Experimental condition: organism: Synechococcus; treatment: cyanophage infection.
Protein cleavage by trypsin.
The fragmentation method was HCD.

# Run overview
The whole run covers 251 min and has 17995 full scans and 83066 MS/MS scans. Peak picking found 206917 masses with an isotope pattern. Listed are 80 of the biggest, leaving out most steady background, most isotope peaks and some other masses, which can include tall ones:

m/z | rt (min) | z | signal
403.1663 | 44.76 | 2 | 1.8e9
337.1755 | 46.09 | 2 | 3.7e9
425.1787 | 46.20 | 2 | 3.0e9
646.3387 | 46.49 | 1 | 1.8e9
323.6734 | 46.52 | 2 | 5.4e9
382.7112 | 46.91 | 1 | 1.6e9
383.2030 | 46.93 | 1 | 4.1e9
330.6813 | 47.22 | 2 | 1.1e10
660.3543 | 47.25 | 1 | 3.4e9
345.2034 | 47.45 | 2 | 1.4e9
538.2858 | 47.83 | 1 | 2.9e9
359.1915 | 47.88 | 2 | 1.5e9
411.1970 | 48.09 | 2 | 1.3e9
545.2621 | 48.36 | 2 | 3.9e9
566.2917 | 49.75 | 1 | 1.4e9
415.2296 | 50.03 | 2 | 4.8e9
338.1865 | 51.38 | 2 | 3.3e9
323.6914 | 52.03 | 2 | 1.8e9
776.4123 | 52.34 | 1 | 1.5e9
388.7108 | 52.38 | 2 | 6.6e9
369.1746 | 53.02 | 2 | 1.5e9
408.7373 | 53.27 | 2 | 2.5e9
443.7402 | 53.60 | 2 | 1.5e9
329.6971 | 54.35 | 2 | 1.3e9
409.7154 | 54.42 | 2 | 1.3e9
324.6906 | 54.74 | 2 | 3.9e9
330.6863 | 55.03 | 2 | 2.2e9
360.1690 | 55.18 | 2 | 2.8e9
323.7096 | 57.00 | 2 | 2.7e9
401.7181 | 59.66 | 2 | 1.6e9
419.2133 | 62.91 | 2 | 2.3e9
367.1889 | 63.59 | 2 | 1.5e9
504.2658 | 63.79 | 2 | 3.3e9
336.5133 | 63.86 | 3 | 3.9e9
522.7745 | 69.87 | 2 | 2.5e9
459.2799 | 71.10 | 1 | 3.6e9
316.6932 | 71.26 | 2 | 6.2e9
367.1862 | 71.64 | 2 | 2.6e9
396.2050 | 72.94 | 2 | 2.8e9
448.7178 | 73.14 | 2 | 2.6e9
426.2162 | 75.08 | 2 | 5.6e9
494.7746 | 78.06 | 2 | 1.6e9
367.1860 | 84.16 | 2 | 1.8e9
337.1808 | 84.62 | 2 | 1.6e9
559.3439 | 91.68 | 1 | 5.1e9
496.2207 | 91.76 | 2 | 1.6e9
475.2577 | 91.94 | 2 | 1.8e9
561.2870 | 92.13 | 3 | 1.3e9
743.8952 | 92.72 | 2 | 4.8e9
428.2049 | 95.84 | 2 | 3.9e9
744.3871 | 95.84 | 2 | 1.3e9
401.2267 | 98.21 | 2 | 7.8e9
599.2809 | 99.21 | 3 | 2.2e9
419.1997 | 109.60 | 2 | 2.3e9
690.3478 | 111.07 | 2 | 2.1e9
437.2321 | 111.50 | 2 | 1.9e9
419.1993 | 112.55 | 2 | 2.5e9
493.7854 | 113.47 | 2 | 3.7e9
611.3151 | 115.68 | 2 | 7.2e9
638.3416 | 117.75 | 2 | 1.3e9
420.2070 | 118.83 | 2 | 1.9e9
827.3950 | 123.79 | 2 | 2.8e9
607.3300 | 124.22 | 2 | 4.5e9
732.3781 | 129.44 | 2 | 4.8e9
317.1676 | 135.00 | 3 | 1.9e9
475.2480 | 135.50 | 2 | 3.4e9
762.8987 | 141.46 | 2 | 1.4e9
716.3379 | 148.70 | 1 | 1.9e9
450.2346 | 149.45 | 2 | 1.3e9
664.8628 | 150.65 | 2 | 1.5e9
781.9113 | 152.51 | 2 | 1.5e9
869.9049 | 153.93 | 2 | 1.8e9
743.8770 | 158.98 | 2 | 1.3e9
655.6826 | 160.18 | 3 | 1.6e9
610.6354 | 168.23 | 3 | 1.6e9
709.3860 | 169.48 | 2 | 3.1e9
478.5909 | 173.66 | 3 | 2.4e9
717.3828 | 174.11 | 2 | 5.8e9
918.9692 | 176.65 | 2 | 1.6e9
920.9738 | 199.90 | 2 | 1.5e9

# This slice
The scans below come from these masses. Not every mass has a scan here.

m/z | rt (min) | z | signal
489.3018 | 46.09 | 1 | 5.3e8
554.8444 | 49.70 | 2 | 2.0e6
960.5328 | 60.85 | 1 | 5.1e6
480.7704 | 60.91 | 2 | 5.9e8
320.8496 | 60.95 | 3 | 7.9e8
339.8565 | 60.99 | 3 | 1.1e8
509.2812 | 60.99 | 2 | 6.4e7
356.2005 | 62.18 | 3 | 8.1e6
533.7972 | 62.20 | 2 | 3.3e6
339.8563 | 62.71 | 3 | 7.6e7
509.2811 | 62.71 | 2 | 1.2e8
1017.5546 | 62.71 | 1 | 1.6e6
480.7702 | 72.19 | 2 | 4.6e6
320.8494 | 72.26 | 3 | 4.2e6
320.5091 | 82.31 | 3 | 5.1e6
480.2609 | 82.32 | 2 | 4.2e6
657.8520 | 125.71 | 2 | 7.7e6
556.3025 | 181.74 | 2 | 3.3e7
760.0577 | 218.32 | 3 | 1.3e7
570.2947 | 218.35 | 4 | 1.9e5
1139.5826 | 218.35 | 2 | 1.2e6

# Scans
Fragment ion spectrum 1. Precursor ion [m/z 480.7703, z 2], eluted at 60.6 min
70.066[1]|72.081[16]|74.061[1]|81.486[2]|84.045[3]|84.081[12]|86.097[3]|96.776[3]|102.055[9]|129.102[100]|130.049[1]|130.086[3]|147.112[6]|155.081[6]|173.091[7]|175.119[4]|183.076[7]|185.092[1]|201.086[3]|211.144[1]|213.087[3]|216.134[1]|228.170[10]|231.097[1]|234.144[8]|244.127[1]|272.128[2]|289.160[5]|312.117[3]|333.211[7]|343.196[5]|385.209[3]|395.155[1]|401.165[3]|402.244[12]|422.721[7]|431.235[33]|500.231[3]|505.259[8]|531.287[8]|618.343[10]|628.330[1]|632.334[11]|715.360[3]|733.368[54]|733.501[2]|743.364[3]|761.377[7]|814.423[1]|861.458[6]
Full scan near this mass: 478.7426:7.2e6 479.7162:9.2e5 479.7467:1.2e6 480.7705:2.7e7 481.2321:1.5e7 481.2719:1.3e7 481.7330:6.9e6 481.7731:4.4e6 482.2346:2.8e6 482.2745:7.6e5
Fragment assignments: 147.112 y1; 234.144 y2; 333.211 y3; 505.259 y5; 618.343 y6; 733.368 y7; 861.458 y8; 431.235 y8++; 228.170 b2; 343.196 b3; 628.330 b6; 814.423 b8; 129.102 y1-H2O; 130.086 y1-NH3; 216.134 y2-H2O; 244.127 y5-H2O++; 715.360 y7-H2O; 422.721 y8-NH3++; 211.144 b2-NH3; 385.209 int LGDV; 401.165 int DLGD; 72.081 imm. V; 84.081 imm. K-NH3; 86.097 imm. L/I
Shortlist:
1. VKDLGDVSK (0.99)

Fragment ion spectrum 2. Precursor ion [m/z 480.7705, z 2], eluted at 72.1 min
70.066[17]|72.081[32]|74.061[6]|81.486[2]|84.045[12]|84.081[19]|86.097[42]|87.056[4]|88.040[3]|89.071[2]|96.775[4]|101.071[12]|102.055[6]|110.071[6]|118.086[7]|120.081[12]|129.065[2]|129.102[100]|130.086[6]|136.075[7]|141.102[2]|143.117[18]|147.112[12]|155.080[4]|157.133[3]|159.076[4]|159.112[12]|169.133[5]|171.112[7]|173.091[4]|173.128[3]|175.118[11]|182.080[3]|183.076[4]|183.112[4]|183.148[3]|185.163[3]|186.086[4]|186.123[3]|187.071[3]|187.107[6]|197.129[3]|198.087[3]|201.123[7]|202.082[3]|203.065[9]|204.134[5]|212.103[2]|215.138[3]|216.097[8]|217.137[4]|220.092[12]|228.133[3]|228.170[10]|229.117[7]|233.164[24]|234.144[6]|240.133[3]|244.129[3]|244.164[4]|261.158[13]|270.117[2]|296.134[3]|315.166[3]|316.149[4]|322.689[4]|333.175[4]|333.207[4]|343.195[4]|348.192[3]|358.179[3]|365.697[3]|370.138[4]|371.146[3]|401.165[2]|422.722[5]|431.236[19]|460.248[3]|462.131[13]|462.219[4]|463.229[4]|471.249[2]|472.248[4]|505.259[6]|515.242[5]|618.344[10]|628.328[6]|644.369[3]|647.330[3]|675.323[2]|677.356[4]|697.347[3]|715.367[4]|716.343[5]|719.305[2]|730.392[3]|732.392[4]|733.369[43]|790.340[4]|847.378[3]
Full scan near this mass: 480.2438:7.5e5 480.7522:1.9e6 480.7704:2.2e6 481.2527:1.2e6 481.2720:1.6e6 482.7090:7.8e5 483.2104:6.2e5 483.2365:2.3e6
Same precursor as scan 1, but 12 min later. Recurring here: that scan's b3, b6, y1, y2, y5, y6, y7 and y8++.
Fragment assignments: 147.112 y1; 234.144 y2; 505.259 y5; 618.344 y6; 733.369 y7; 431.236 y8++; 228.170 b2; 343.195 b3; 628.328 b6; 129.102 y1-H2O; 130.086 y1-NH3; 244.129 y5-H2O++; 716.343 y7-NH3; 422.722 y8-NH3++; 401.165 int DLGD; 72.081 imm. V; 84.081 imm. K-NH3; 86.097 imm. L/I; 88.040 imm. D
Shortlist:
1. VKDLGDVSK (0.99)

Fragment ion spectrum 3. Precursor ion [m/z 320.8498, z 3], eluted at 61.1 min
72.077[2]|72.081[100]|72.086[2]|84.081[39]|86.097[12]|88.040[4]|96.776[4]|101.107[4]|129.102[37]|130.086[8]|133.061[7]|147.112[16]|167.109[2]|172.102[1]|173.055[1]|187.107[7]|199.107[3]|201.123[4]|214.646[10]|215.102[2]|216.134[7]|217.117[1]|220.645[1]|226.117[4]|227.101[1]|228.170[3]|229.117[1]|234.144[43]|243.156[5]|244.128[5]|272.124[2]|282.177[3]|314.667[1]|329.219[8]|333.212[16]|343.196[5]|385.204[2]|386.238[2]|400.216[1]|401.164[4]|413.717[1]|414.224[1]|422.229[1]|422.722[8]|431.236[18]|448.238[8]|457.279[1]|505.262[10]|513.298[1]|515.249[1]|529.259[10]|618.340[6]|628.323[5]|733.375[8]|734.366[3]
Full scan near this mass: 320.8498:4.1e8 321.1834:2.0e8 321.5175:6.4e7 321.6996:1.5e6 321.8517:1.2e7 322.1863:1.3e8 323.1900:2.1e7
The same neutral mass as scan 2, in a different charge state, but 11 min earlier. Shared peaks include that scan's b3, b6, y1, y2, y5, y6, y7 and y8++.
Fragment assignments: 147.112 y1; 234.144 y2; 333.212 y3; 167.109 y3++; 448.238 y4; 505.262 y5; 618.340 y6; 733.375 y7; 431.236 y8++; 228.170 b2; 343.196 b3; 172.102 b3++; 513.298 b5; 628.323 b6; 314.667 b6++; 129.102 y1-H2O; 130.086 y1-NH3; 216.134 y2-H2O; 217.117 y2-NH3; 244.128 y5-H2O++; 422.229 y8-H2O++; 422.722 y8-NH3++; 173.055 int GD; 187.107 int VS; 201.123 int DL-CO; 215.102 int DV; 229.117 int DL; 272.124 int GDV; 385.204 int LGDV; 401.164 int DLGD; 72.081 imm. V; 84.081 imm. K-NH3; 86.097 imm. L/I; 88.040 imm. D; 101.107 imm. K
Shortlist:
1. VKDLGDVSK (0.99)

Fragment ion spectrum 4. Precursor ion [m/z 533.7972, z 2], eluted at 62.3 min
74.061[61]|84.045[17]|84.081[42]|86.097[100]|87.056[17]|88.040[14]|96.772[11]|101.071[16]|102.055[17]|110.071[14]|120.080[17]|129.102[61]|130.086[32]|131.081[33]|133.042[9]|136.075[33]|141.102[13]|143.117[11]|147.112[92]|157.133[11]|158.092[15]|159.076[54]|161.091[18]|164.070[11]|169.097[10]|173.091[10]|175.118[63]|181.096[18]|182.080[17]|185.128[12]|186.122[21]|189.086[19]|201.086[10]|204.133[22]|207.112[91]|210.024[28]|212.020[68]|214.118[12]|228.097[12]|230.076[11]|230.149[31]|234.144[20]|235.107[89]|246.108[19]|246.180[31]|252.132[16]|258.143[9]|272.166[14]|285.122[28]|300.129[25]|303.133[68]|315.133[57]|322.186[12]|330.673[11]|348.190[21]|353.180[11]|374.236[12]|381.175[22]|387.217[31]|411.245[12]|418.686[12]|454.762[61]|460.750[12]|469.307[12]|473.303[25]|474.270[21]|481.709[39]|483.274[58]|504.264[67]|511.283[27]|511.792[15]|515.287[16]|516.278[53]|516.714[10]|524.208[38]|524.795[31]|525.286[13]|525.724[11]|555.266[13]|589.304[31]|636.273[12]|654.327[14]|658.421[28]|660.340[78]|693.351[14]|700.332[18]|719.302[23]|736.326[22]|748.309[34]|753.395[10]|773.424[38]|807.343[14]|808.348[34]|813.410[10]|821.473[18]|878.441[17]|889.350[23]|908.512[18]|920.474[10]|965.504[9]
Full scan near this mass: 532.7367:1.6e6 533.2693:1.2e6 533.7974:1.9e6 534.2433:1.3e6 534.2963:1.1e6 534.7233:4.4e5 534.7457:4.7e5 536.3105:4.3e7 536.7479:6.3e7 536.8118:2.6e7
Fragment assignments: 147.112 y1; 246.180 y2; 374.236 y3; 473.303 y4; 658.421 y5; 821.473 y6; 411.245 y6++; 908.512 y7; 454.762 y7++; 483.274 y8++; 159.076 b2; 246.108 b3; 693.351 b6; 920.474 b8; 460.750 b8++; 129.102 y1-H2O; 130.086 y1-NH3; 474.270 y8-H2O++; 228.097 b3-H2O; 74.061 a1; 131.081 a2; 524.795 prec-H2O++; 525.286 prec-NH3++; 84.045 imm. Q-NH3; 84.081 imm. K-NH3; 101.071 imm. Q; 136.075 imm. Y
Shortlist:
1. TGSYK[+57.0215]VQVK (0.90)

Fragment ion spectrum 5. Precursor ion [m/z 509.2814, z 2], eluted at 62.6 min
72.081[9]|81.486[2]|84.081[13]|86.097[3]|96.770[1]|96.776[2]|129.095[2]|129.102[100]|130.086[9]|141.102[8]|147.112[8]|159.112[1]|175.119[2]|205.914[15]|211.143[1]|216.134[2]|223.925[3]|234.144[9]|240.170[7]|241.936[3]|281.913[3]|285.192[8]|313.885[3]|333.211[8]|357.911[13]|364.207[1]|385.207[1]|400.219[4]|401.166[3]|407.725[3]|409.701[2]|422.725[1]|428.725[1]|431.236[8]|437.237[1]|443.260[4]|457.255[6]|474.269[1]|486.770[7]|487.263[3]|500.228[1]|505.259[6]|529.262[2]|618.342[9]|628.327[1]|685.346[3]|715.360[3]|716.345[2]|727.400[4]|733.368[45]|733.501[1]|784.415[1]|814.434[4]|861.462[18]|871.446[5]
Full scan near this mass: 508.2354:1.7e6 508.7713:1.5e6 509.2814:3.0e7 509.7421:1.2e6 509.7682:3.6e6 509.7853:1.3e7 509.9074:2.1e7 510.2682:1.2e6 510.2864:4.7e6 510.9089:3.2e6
Relative to scan 3, this peptide measures about 57.02 Da heavier. Shared peaks include scan 3's y1, y2, y3, y5, y6, y7 and y8++. Moved by the same mass: scan 3's b2 to 285.192, b3 to 400.219, b6 to 685.346.
Fragment assignments: 147.112 y1; 234.144 y2; 333.211 y3; 505.259 y5; 618.342 y6; 733.368 y7; 861.462 y8; 431.236 y8++; 285.192 b2; 400.219 b3; 685.346 b6; 784.415 b7; 871.446 b8; 130.086 y1-NH3; 216.134 y2-H2O; 715.360 y7-H2O; 716.345 y7-NH3; 422.725 y8-NH3++; 129.102 a1; 385.207 int LGDV; 401.166 int DLGD; 72.081 imm. V; 84.081 imm. K-NH3; 86.097 imm. L/I
Shortlist:
1. [+57.0215]-VKDLGDVSK (0.75)

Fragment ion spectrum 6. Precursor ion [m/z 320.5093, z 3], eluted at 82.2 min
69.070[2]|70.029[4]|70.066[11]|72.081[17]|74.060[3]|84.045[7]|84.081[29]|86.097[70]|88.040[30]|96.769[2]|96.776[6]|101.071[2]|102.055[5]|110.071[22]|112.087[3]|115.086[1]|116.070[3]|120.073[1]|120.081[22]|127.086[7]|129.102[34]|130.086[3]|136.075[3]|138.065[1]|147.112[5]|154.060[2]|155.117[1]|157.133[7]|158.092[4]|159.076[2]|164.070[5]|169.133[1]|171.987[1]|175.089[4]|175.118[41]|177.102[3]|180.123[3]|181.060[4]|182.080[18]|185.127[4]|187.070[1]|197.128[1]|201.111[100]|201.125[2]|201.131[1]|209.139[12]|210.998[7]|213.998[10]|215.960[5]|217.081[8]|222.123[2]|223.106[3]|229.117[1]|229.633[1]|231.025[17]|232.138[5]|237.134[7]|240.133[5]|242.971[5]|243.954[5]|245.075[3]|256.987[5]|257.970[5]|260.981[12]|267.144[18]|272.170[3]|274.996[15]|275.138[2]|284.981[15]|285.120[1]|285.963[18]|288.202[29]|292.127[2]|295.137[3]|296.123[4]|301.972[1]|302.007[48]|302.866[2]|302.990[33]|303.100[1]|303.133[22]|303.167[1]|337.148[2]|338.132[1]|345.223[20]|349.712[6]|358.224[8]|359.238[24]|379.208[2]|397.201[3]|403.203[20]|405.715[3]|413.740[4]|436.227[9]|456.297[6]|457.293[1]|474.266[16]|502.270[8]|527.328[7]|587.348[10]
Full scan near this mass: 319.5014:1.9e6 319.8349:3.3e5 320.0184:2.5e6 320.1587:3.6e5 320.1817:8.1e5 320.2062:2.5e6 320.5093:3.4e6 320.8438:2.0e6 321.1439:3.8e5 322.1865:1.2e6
Fragment assignments: 175.118 y1; 288.202 y2; 359.238 y3; 180.123 y3++; 474.266 y4; 587.348 y5; 358.224 y6++; 245.075 b2; 158.092 y1-NH3; 349.712 y6-NH3++; 413.740 y7-H2O++; 88.040 a1; 217.081 a2; 84.045 imm. E-H2O; 84.081 imm. K-NH3; 86.097 imm. L/I; 102.055 imm. E; 112.087 imm. R-NH3
Shortlist:
1. DEKLDAIR (0.99)

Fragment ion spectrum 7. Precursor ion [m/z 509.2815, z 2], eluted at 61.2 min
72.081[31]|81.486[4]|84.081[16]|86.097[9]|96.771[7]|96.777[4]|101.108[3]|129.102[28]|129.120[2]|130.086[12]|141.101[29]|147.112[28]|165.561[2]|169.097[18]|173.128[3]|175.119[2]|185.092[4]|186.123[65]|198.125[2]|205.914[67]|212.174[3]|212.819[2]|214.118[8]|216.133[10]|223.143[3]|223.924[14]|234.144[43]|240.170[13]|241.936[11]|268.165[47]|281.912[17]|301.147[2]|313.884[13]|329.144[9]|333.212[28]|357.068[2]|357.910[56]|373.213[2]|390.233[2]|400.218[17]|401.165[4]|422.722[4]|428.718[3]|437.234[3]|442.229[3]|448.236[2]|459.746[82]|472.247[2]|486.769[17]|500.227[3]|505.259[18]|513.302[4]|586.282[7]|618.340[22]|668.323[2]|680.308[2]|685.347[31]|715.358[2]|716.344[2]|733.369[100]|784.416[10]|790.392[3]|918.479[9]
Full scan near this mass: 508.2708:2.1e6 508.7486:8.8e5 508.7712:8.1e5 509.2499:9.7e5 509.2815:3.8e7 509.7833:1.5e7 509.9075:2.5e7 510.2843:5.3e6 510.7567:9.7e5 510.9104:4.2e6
Relative to scan 3, the neutral mass is about 57.02 Da heavier. Shared peaks include scan 3's y1, y2, y3, y4, y5, y6 and y7. Moved by the same mass, divided by the ion's charge: that scan's b3 to 400.218, b6 to 685.347, y8++ to 459.746.
Fragment assignments: 147.112 y1; 234.144 y2; 333.212 y3; 448.236 y4; 505.259 y5; 618.340 y6; 733.369 y7; 918.479 y8; 459.746 y8++; 400.218 b3; 513.302 b4; 685.347 b6; 784.416 b7; 129.102 y1-H2O; 130.086 y1-NH3; 216.133 y2-H2O; 715.358 y7-H2O; 716.344 y7-NH3; 268.165 b2-NH3; 668.323 b6-NH3; 301.147 int K[+57.0215]D; 401.165 int DLGD; 72.081 imm. V; 84.081 imm. K-NH3; 86.097 imm. L/I; 101.108 imm. K
Shortlist:
1. VK[+57.0215]DLGDVSK (0.75)

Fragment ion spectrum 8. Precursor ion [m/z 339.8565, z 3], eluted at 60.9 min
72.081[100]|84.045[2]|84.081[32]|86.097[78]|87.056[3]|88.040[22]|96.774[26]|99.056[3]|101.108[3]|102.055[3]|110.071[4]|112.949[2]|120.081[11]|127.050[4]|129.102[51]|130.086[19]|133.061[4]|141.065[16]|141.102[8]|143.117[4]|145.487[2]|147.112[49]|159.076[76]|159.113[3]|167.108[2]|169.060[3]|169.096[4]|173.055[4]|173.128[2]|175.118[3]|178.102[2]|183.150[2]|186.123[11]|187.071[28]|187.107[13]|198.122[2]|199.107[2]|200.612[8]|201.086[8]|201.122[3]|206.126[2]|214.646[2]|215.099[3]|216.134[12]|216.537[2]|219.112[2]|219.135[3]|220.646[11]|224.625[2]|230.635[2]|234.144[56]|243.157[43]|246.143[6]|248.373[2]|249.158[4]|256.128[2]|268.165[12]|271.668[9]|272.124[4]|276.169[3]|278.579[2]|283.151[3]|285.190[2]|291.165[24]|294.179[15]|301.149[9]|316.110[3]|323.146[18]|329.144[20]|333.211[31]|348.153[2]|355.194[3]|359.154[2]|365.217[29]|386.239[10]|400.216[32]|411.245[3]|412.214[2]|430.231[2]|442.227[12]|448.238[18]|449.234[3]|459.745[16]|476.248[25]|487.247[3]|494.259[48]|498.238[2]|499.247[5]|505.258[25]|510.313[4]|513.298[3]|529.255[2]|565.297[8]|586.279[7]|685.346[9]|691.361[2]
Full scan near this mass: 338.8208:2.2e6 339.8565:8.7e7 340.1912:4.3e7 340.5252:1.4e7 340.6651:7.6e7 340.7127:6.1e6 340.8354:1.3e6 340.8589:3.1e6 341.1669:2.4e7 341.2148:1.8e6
Against scan 3, this peptide measures about 57.02 Da heavier. The peaks in common include that scan's y1, y2, y3, y3++, y4 and y5. Shifted by that mass, divided by the ion's charge: that scan's b2 to 285.190, b3 to 400.216, b3++ to 200.612, b6 to 685.346, y8++ to 459.745.
Fragment assignments: 147.112 y1; 234.144 y2; 333.211 y3; 167.108 y3++; 448.238 y4; 224.625 y4++; 505.258 y5; 459.745 y8++; 285.190 b2; 400.216 b3; 200.612 b3++; 513.298 b4; 685.346 b6; 129.102 y1-H2O; 130.086 y1-NH3; 216.134 y2-H2O; 430.231 y4-H2O; 487.247 y5-H2O; 268.165 b2-NH3; 272.124 int GDV; 359.154 int GDVS; 72.081 imm. V; 84.081 imm. K-NH3; 86.097 imm. L/I; 88.040 imm. D; 101.108 imm. K
Shortlist:
1. VK[+57.0215]DLGDVSK (0.60)
2. [+57.0215]-VKDLGDVSK (0.15)

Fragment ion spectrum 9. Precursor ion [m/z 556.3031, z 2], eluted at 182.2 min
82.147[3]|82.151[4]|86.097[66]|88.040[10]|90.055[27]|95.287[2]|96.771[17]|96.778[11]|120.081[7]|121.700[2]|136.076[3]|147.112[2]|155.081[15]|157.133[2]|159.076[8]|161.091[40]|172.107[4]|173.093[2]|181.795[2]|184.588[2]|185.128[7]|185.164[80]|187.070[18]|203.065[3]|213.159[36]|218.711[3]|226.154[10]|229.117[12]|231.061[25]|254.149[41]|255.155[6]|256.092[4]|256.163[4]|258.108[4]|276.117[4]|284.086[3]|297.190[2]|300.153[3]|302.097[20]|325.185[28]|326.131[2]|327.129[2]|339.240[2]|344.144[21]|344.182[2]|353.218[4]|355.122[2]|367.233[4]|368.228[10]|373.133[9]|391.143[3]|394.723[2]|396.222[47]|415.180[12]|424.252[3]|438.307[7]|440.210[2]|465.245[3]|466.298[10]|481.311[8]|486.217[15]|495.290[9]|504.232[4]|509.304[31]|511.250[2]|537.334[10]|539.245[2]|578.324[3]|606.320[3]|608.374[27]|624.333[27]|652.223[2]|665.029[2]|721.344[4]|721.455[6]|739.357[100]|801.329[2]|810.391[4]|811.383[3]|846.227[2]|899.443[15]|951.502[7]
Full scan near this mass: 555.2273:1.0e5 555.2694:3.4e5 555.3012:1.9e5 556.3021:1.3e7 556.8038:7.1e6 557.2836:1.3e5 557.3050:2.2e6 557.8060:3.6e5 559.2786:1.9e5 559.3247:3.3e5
Fragment assignments: 90.055 y1; 161.091 y2; 276.117 y3; 391.143 y4; 504.232 y5; 899.443 y10; 213.159 b2; 367.233 b4; 466.298 b5; 537.334 b6; 608.374 b7; 721.455 b8; 951.502 b10; 258.108 y3-H2O; 373.133 y4-H2O; 486.217 y5-H2O; 185.164 a2; 339.240 a4; 438.307 a5; 254.149 int PGV; 256.163 int AAL; 300.153 int ALD; 302.097 int DDA; 325.185 int PGVA; 344.144 int LDD; 396.222 int PGVAA; 415.180 int ALDD; 509.304 int PGVAAL; 86.097 imm. L/I; 88.040 imm. D
Shortlist:
1. VLPGVAALDDAA (0.99)

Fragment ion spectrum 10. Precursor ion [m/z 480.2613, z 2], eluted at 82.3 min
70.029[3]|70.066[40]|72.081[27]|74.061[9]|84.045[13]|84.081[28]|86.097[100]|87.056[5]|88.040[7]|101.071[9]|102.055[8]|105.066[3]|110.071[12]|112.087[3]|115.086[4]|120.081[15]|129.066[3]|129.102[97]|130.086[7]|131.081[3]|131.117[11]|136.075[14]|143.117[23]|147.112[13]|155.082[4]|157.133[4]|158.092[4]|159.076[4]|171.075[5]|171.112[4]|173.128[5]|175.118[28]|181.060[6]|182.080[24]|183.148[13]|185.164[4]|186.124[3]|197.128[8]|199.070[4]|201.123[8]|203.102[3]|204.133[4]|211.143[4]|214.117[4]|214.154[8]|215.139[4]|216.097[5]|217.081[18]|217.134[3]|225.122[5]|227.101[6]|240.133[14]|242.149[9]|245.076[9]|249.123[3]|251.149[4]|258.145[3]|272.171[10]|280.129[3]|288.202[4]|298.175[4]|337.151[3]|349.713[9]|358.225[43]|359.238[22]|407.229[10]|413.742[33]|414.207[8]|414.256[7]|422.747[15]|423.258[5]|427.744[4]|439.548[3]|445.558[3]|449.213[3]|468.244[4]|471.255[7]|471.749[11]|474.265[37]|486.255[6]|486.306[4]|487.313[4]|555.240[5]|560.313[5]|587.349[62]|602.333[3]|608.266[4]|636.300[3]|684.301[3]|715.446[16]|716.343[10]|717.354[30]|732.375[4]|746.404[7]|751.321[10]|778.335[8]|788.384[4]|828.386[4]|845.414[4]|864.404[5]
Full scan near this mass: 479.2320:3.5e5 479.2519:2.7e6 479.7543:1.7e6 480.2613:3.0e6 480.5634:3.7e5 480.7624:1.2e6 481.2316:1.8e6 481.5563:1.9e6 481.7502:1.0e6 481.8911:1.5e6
Same neutral mass as scan 6, at another charge and at about the same time. Recurring here: scan 6's b2, y1, y2, y3, y4, y5 and y6++.
Fragment assignments: 175.118 y1; 288.202 y2; 359.238 y3; 474.265 y4; 587.349 y5; 715.446 y6; 358.225 y6++; 422.747 y7++; 245.076 b2; 486.255 b4; 158.092 y1-NH3; 349.713 y6-NH3++; 413.742 y7-H2O++; 468.244 b4-H2O; 88.040 a1; 217.081 a2; 471.255 prec-H2O++; 471.749 prec-NH3++; 84.045 imm. E-H2O; 84.081 imm. K-NH3; 86.097 imm. L/I; 102.055 imm. E; 112.087 imm. R-NH3
Shortlist:
1. DEKLDAIR (0.99)

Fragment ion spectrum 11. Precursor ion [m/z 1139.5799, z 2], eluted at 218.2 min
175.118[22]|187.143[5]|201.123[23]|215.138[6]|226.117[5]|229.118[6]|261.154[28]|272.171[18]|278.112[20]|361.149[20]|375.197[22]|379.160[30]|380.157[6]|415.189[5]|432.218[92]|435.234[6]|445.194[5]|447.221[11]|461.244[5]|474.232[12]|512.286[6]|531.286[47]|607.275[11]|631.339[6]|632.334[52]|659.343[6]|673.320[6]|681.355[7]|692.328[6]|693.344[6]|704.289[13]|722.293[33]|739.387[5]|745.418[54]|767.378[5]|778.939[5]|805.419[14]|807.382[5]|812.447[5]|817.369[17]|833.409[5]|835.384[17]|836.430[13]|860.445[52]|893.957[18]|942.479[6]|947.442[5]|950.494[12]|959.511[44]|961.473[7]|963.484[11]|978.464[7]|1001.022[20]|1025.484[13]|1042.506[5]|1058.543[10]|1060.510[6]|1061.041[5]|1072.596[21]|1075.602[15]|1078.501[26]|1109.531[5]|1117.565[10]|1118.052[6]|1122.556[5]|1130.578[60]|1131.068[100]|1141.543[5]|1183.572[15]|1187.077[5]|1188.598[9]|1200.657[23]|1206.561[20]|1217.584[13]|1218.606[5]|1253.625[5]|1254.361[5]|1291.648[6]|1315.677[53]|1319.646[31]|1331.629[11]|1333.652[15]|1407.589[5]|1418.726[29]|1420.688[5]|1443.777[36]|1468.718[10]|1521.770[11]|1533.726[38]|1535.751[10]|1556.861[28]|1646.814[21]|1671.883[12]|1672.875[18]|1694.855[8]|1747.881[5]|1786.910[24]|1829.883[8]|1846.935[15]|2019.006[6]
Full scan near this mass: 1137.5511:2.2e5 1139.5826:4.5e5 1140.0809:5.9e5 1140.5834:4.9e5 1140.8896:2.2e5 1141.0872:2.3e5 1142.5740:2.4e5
Fragment assignments: 261.154 y2; 375.197 y3; 432.218 y4; 531.286 y5; 632.334 y6; 745.418 y7; 860.445 y8; 959.511 y9; 1072.596 y10; 1200.657 y11; 1315.677 y12; 1443.777 y13; 1556.861 y14; 778.939 y14++; 1671.883 y15; 1786.910 y16; 893.957 y16++; 950.494 y17++; 1001.022 y18++; 278.112 b2; 379.160 b3; 607.275 b5; 722.293 b6; 835.384 b7; 963.484 b8; 1078.501 b9; 1206.561 b10; 1319.646 b11; 1418.726 b12; 1533.726 b13; 767.378 b13++; 1646.814 b14; 1747.881 b15; 1846.935 b16; 415.189 y4-NH3; 942.479 y9-NH3; 361.149 b3-H2O; 474.232 b4-H2O; 704.289 b6-H2O; 817.369 b7-H2O; 807.382 a7; 1291.648 a11; 1130.578 prec-H2O++; 1131.068 prec-NH3++; 187.143 int TI-CO; 201.123 int TV; 215.138 int TI; 229.118 int ID; 445.194 int TIDD; 1672.875 y15 iso1
Shortlist:
1. YNTIDDLKDQIVDLTVGNNK (0.99)

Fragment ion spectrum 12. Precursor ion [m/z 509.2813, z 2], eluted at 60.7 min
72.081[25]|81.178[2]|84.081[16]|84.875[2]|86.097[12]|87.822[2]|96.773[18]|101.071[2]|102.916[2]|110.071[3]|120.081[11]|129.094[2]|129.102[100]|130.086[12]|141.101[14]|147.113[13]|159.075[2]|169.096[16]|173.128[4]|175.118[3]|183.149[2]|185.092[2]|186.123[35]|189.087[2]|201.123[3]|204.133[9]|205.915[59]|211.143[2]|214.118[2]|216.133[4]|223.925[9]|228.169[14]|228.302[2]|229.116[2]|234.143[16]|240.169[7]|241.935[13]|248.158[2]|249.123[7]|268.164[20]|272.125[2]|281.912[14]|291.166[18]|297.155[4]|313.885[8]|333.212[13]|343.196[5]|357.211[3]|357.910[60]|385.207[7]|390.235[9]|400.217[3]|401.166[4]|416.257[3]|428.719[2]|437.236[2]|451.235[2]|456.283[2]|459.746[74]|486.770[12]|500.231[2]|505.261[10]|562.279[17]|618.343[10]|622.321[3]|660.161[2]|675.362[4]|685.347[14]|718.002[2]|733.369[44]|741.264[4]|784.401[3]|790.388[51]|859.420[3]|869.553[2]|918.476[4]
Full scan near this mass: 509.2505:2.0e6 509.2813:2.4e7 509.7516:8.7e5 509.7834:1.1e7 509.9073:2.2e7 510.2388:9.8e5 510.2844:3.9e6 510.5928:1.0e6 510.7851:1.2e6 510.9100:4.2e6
Relative to scan 3, this peptide measures about 57.02 Da heavier. Shared peaks include scan 3's b2, b3, y1, y2 and y3. Shifted by that mass: scan 3's b6 to 685.347, y4 to 505.261, y5 to 562.279, y6 to 675.362, y7 to 790.388.
Fragment assignments: 147.113 y1; 234.143 y2; 333.212 y3; 505.261 y4; 562.279 y5; 675.362 y6; 790.388 y7; 918.476 y8; 459.746 y8++; 228.169 b2; 343.196 b3; 456.283 b4; 685.347 b6; 129.102 y1-H2O; 130.086 y1-NH3; 216.133 y2-H2O; 451.235 y8-NH3++; 211.143 b2-NH3; 357.211 int KDL; 72.081 imm. V; 84.081 imm. K-NH3; 86.097 imm. L/I
Shortlist:
1. VKDLGD[+57.0215]VSK (0.90)

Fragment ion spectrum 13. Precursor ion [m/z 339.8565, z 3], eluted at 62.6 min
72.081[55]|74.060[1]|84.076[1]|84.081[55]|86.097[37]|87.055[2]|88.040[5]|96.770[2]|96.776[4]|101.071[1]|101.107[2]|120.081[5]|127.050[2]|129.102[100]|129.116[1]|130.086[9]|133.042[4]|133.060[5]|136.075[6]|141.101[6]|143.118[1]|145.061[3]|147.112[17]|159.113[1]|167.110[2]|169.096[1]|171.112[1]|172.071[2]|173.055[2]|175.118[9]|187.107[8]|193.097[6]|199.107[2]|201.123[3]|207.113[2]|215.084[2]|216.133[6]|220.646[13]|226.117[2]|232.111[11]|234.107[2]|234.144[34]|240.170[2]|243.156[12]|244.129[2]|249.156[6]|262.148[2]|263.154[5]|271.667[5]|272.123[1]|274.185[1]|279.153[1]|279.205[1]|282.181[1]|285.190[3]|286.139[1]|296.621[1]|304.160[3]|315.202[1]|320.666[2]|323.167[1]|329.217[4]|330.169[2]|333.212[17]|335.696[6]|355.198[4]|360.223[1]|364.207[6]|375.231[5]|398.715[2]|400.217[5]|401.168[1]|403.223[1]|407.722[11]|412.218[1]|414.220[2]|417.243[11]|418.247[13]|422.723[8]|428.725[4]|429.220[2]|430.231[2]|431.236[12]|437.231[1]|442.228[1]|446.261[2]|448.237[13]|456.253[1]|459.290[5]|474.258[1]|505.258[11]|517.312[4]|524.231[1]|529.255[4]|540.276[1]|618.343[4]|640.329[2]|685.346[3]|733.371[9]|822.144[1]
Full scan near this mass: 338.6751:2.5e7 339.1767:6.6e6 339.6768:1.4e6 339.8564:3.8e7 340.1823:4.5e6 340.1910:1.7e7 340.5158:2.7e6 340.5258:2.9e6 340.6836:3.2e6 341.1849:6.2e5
Same neutral mass as scan 12, at another charge, but 2 min later. A modification may sit on another residue here, which would move the fragments between the two sites. Recurring here: that scan's b6, y1, y2 and y3.
Fragment assignments: 147.112 y1; 74.060 y1++; 234.144 y2; 333.212 y3; 167.110 y3++; 448.237 y4; 505.258 y5; 618.343 y6; 733.371 y7; 431.236 y8++; 285.190 b2; 400.217 b3; 685.346 b6; 130.086 y1-NH3; 216.133 y2-H2O; 315.202 y3-H2O; 430.231 y4-H2O; 244.129 y5-H2O++; 422.723 y8-NH3++; 129.102 a1; 143.118 int LG-CO; 145.061 int GD-CO; 159.113 int VS-CO; 169.096 int VS-H2O; 171.112 int LG; 173.055 int GD; 187.107 int VS; 272.123 int GDV; 286.139 int DLG; 72.081 imm. V; 84.081 imm. K-NH3; 86.097 imm. L/I; 88.040 imm. D; 101.107 imm. K
Shortlist:
1. [+57.0215]-VKDLGDVSK (0.85)

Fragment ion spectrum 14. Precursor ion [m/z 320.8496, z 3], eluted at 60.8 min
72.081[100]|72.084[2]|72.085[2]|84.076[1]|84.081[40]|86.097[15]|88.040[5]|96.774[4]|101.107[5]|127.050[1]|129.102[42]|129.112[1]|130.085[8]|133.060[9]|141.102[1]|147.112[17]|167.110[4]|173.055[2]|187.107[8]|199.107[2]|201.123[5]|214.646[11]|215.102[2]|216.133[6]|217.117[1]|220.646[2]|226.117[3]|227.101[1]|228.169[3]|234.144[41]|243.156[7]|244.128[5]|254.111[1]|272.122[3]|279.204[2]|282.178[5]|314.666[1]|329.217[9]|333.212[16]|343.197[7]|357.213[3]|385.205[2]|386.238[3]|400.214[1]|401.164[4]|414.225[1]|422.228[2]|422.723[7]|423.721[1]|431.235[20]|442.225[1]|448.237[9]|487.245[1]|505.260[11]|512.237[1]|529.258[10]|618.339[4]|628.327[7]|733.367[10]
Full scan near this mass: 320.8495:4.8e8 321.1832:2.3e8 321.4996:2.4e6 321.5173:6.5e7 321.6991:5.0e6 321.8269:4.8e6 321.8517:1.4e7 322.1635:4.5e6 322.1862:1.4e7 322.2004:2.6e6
The same neutral mass as scan 2, in a different charge state, but 11 min earlier. The peaks in common include scan 2's b3, b6, y1, y2, y5, y6, y7 and y8++.
Fragment assignments: 147.112 y1; 234.144 y2; 333.212 y3; 167.110 y3++; 448.237 y4; 505.260 y5; 618.339 y6; 733.367 y7; 431.235 y8++; 228.169 b2; 343.197 b3; 628.327 b6; 314.666 b6++; 129.102 y1-H2O; 130.085 y1-NH3; 216.133 y2-H2O; 217.117 y2-NH3; 487.245 y5-H2O; 244.128 y5-H2O++; 422.228 y8-H2O++; 422.723 y8-NH3++; 173.055 int GD; 187.107 int VS; 215.102 int DV; 272.122 int GDV; 357.213 int KDL; 385.205 int LGDV; 401.164 int DLGD; 72.081 imm. V; 84.081 imm. K-NH3; 86.097 imm. L/I; 88.040 imm. D; 101.107 imm. K
Shortlist:
1. VKDLGDVSK (0.99)

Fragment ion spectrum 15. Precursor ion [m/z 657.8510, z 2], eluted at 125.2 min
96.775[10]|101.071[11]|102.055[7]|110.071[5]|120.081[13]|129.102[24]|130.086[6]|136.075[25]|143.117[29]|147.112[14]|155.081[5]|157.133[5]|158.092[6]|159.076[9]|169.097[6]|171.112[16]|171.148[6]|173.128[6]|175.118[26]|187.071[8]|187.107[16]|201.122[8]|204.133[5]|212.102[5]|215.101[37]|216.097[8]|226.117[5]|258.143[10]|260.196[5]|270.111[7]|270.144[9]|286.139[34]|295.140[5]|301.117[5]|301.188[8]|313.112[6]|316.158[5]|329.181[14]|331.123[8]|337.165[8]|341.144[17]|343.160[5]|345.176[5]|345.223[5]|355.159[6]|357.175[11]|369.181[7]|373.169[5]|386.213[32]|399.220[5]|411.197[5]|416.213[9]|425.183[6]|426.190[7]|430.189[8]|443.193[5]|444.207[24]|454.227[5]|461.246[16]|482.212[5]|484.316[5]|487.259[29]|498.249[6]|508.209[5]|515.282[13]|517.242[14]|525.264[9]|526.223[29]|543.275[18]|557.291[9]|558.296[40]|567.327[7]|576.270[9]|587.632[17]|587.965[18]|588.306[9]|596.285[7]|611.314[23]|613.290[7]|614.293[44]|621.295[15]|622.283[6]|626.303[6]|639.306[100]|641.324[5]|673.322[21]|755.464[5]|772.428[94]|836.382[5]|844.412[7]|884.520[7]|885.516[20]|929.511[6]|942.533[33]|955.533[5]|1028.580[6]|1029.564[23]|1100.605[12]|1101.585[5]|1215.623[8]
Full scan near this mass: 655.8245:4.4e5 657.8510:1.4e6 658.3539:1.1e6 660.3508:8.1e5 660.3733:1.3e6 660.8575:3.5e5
Fragment assignments: 175.118 y1; 386.213 y3; 487.259 y4; 558.296 y5; 772.428 y7; 885.516 y8; 942.533 y9; 1029.564 y10; 515.282 y10++; 1100.605 y11; 1215.623 y12; 215.101 b2; 286.139 b3; 373.169 b4; 430.189 b5; 543.275 b6; 158.092 y1-NH3; 369.181 y3-NH3; 355.159 b4-H2O; 525.264 b6-H2O; 187.107 a2; 258.143 a3; 345.176 a4; 216.097 int ASG; 270.144 int ATP; 329.181 int ASGL; 331.123 int DASG
Shortlist:
1. VDASGLITATPNR (0.99)

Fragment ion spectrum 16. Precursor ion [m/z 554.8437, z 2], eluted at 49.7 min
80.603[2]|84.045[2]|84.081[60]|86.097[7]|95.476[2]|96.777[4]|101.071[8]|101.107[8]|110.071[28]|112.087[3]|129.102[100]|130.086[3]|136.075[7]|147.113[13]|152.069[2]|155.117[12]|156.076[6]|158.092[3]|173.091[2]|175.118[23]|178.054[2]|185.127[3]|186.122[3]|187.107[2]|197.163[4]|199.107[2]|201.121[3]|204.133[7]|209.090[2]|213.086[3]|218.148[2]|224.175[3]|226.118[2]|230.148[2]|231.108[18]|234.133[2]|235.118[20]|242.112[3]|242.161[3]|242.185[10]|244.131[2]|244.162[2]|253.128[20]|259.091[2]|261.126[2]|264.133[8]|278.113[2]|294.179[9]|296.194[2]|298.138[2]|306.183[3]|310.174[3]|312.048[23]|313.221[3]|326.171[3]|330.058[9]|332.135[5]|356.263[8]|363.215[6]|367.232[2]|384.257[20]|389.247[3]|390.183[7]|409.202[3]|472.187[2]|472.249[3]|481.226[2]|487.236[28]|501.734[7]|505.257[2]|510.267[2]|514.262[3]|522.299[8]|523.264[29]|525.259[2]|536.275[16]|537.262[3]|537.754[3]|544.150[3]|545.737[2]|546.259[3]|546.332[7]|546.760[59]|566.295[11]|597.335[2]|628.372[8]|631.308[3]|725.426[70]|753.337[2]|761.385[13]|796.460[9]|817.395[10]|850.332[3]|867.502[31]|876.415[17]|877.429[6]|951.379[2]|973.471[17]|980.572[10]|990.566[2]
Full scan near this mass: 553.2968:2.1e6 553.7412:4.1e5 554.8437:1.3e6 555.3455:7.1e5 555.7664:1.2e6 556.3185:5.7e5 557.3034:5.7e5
Fragment assignments: 147.113 y1; 204.133 y2; 389.247 y3; 628.372 y6; 725.426 y7; 363.215 y7++; 796.460 y8; 867.502 y9; 980.572 y10; 242.185 b2; 313.221 b3; 384.257 b4; 129.102 y1-H2O; 130.086 y1-NH3; 186.122 y2-H2O; 187.107 y2-NH3; 224.175 b2-H2O; 296.194 b3-NH3; 367.232 b4-NH3; 101.107 a1; 356.263 a4; 546.332 prec-NH3++; 522.299 int PPAAK[+57.0215]; 84.081 imm. K-NH3; 86.097 imm. L/I
Shortlist:
1. KLAAPPAAK[+57.0215]GK (0.90)

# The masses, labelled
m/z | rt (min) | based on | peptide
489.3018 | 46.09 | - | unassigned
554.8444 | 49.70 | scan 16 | KLAAPPAAK[+57.0215]GK
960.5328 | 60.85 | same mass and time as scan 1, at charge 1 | VKDLGDVSK
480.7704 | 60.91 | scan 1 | VKDLGDVSK
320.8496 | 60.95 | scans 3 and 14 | VKDLGDVSK
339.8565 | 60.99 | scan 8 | VK[+57.0215]DLGDVSK (uncertain)
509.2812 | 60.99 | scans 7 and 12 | VKDLGD[+57.0215]VSK
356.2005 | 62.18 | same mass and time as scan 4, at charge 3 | TGSYK[+57.0215]VQVK
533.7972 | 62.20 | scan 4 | TGSYK[+57.0215]VQVK
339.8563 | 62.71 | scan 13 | [+57.0215]-VKDLGDVSK
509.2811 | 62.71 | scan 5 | [+57.0215]-VKDLGDVSK (uncertain)
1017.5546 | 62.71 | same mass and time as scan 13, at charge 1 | [+57.0215]-VKDLGDVSK
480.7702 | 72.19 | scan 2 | VKDLGDVSK
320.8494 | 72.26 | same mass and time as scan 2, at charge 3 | VKDLGDVSK
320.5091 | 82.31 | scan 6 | DEKLDAIR
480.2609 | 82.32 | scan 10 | DEKLDAIR
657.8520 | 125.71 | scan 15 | VDASGLITATPNR
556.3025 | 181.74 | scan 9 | VLPGVAALDDAA
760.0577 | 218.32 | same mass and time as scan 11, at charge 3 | YNTIDDLKDQIVDLTVGNNK
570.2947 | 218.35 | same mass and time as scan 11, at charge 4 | YNTIDDLKDQIVDLTVGNNK
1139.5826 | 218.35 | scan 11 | YNTIDDLKDQIVDLTVGNNK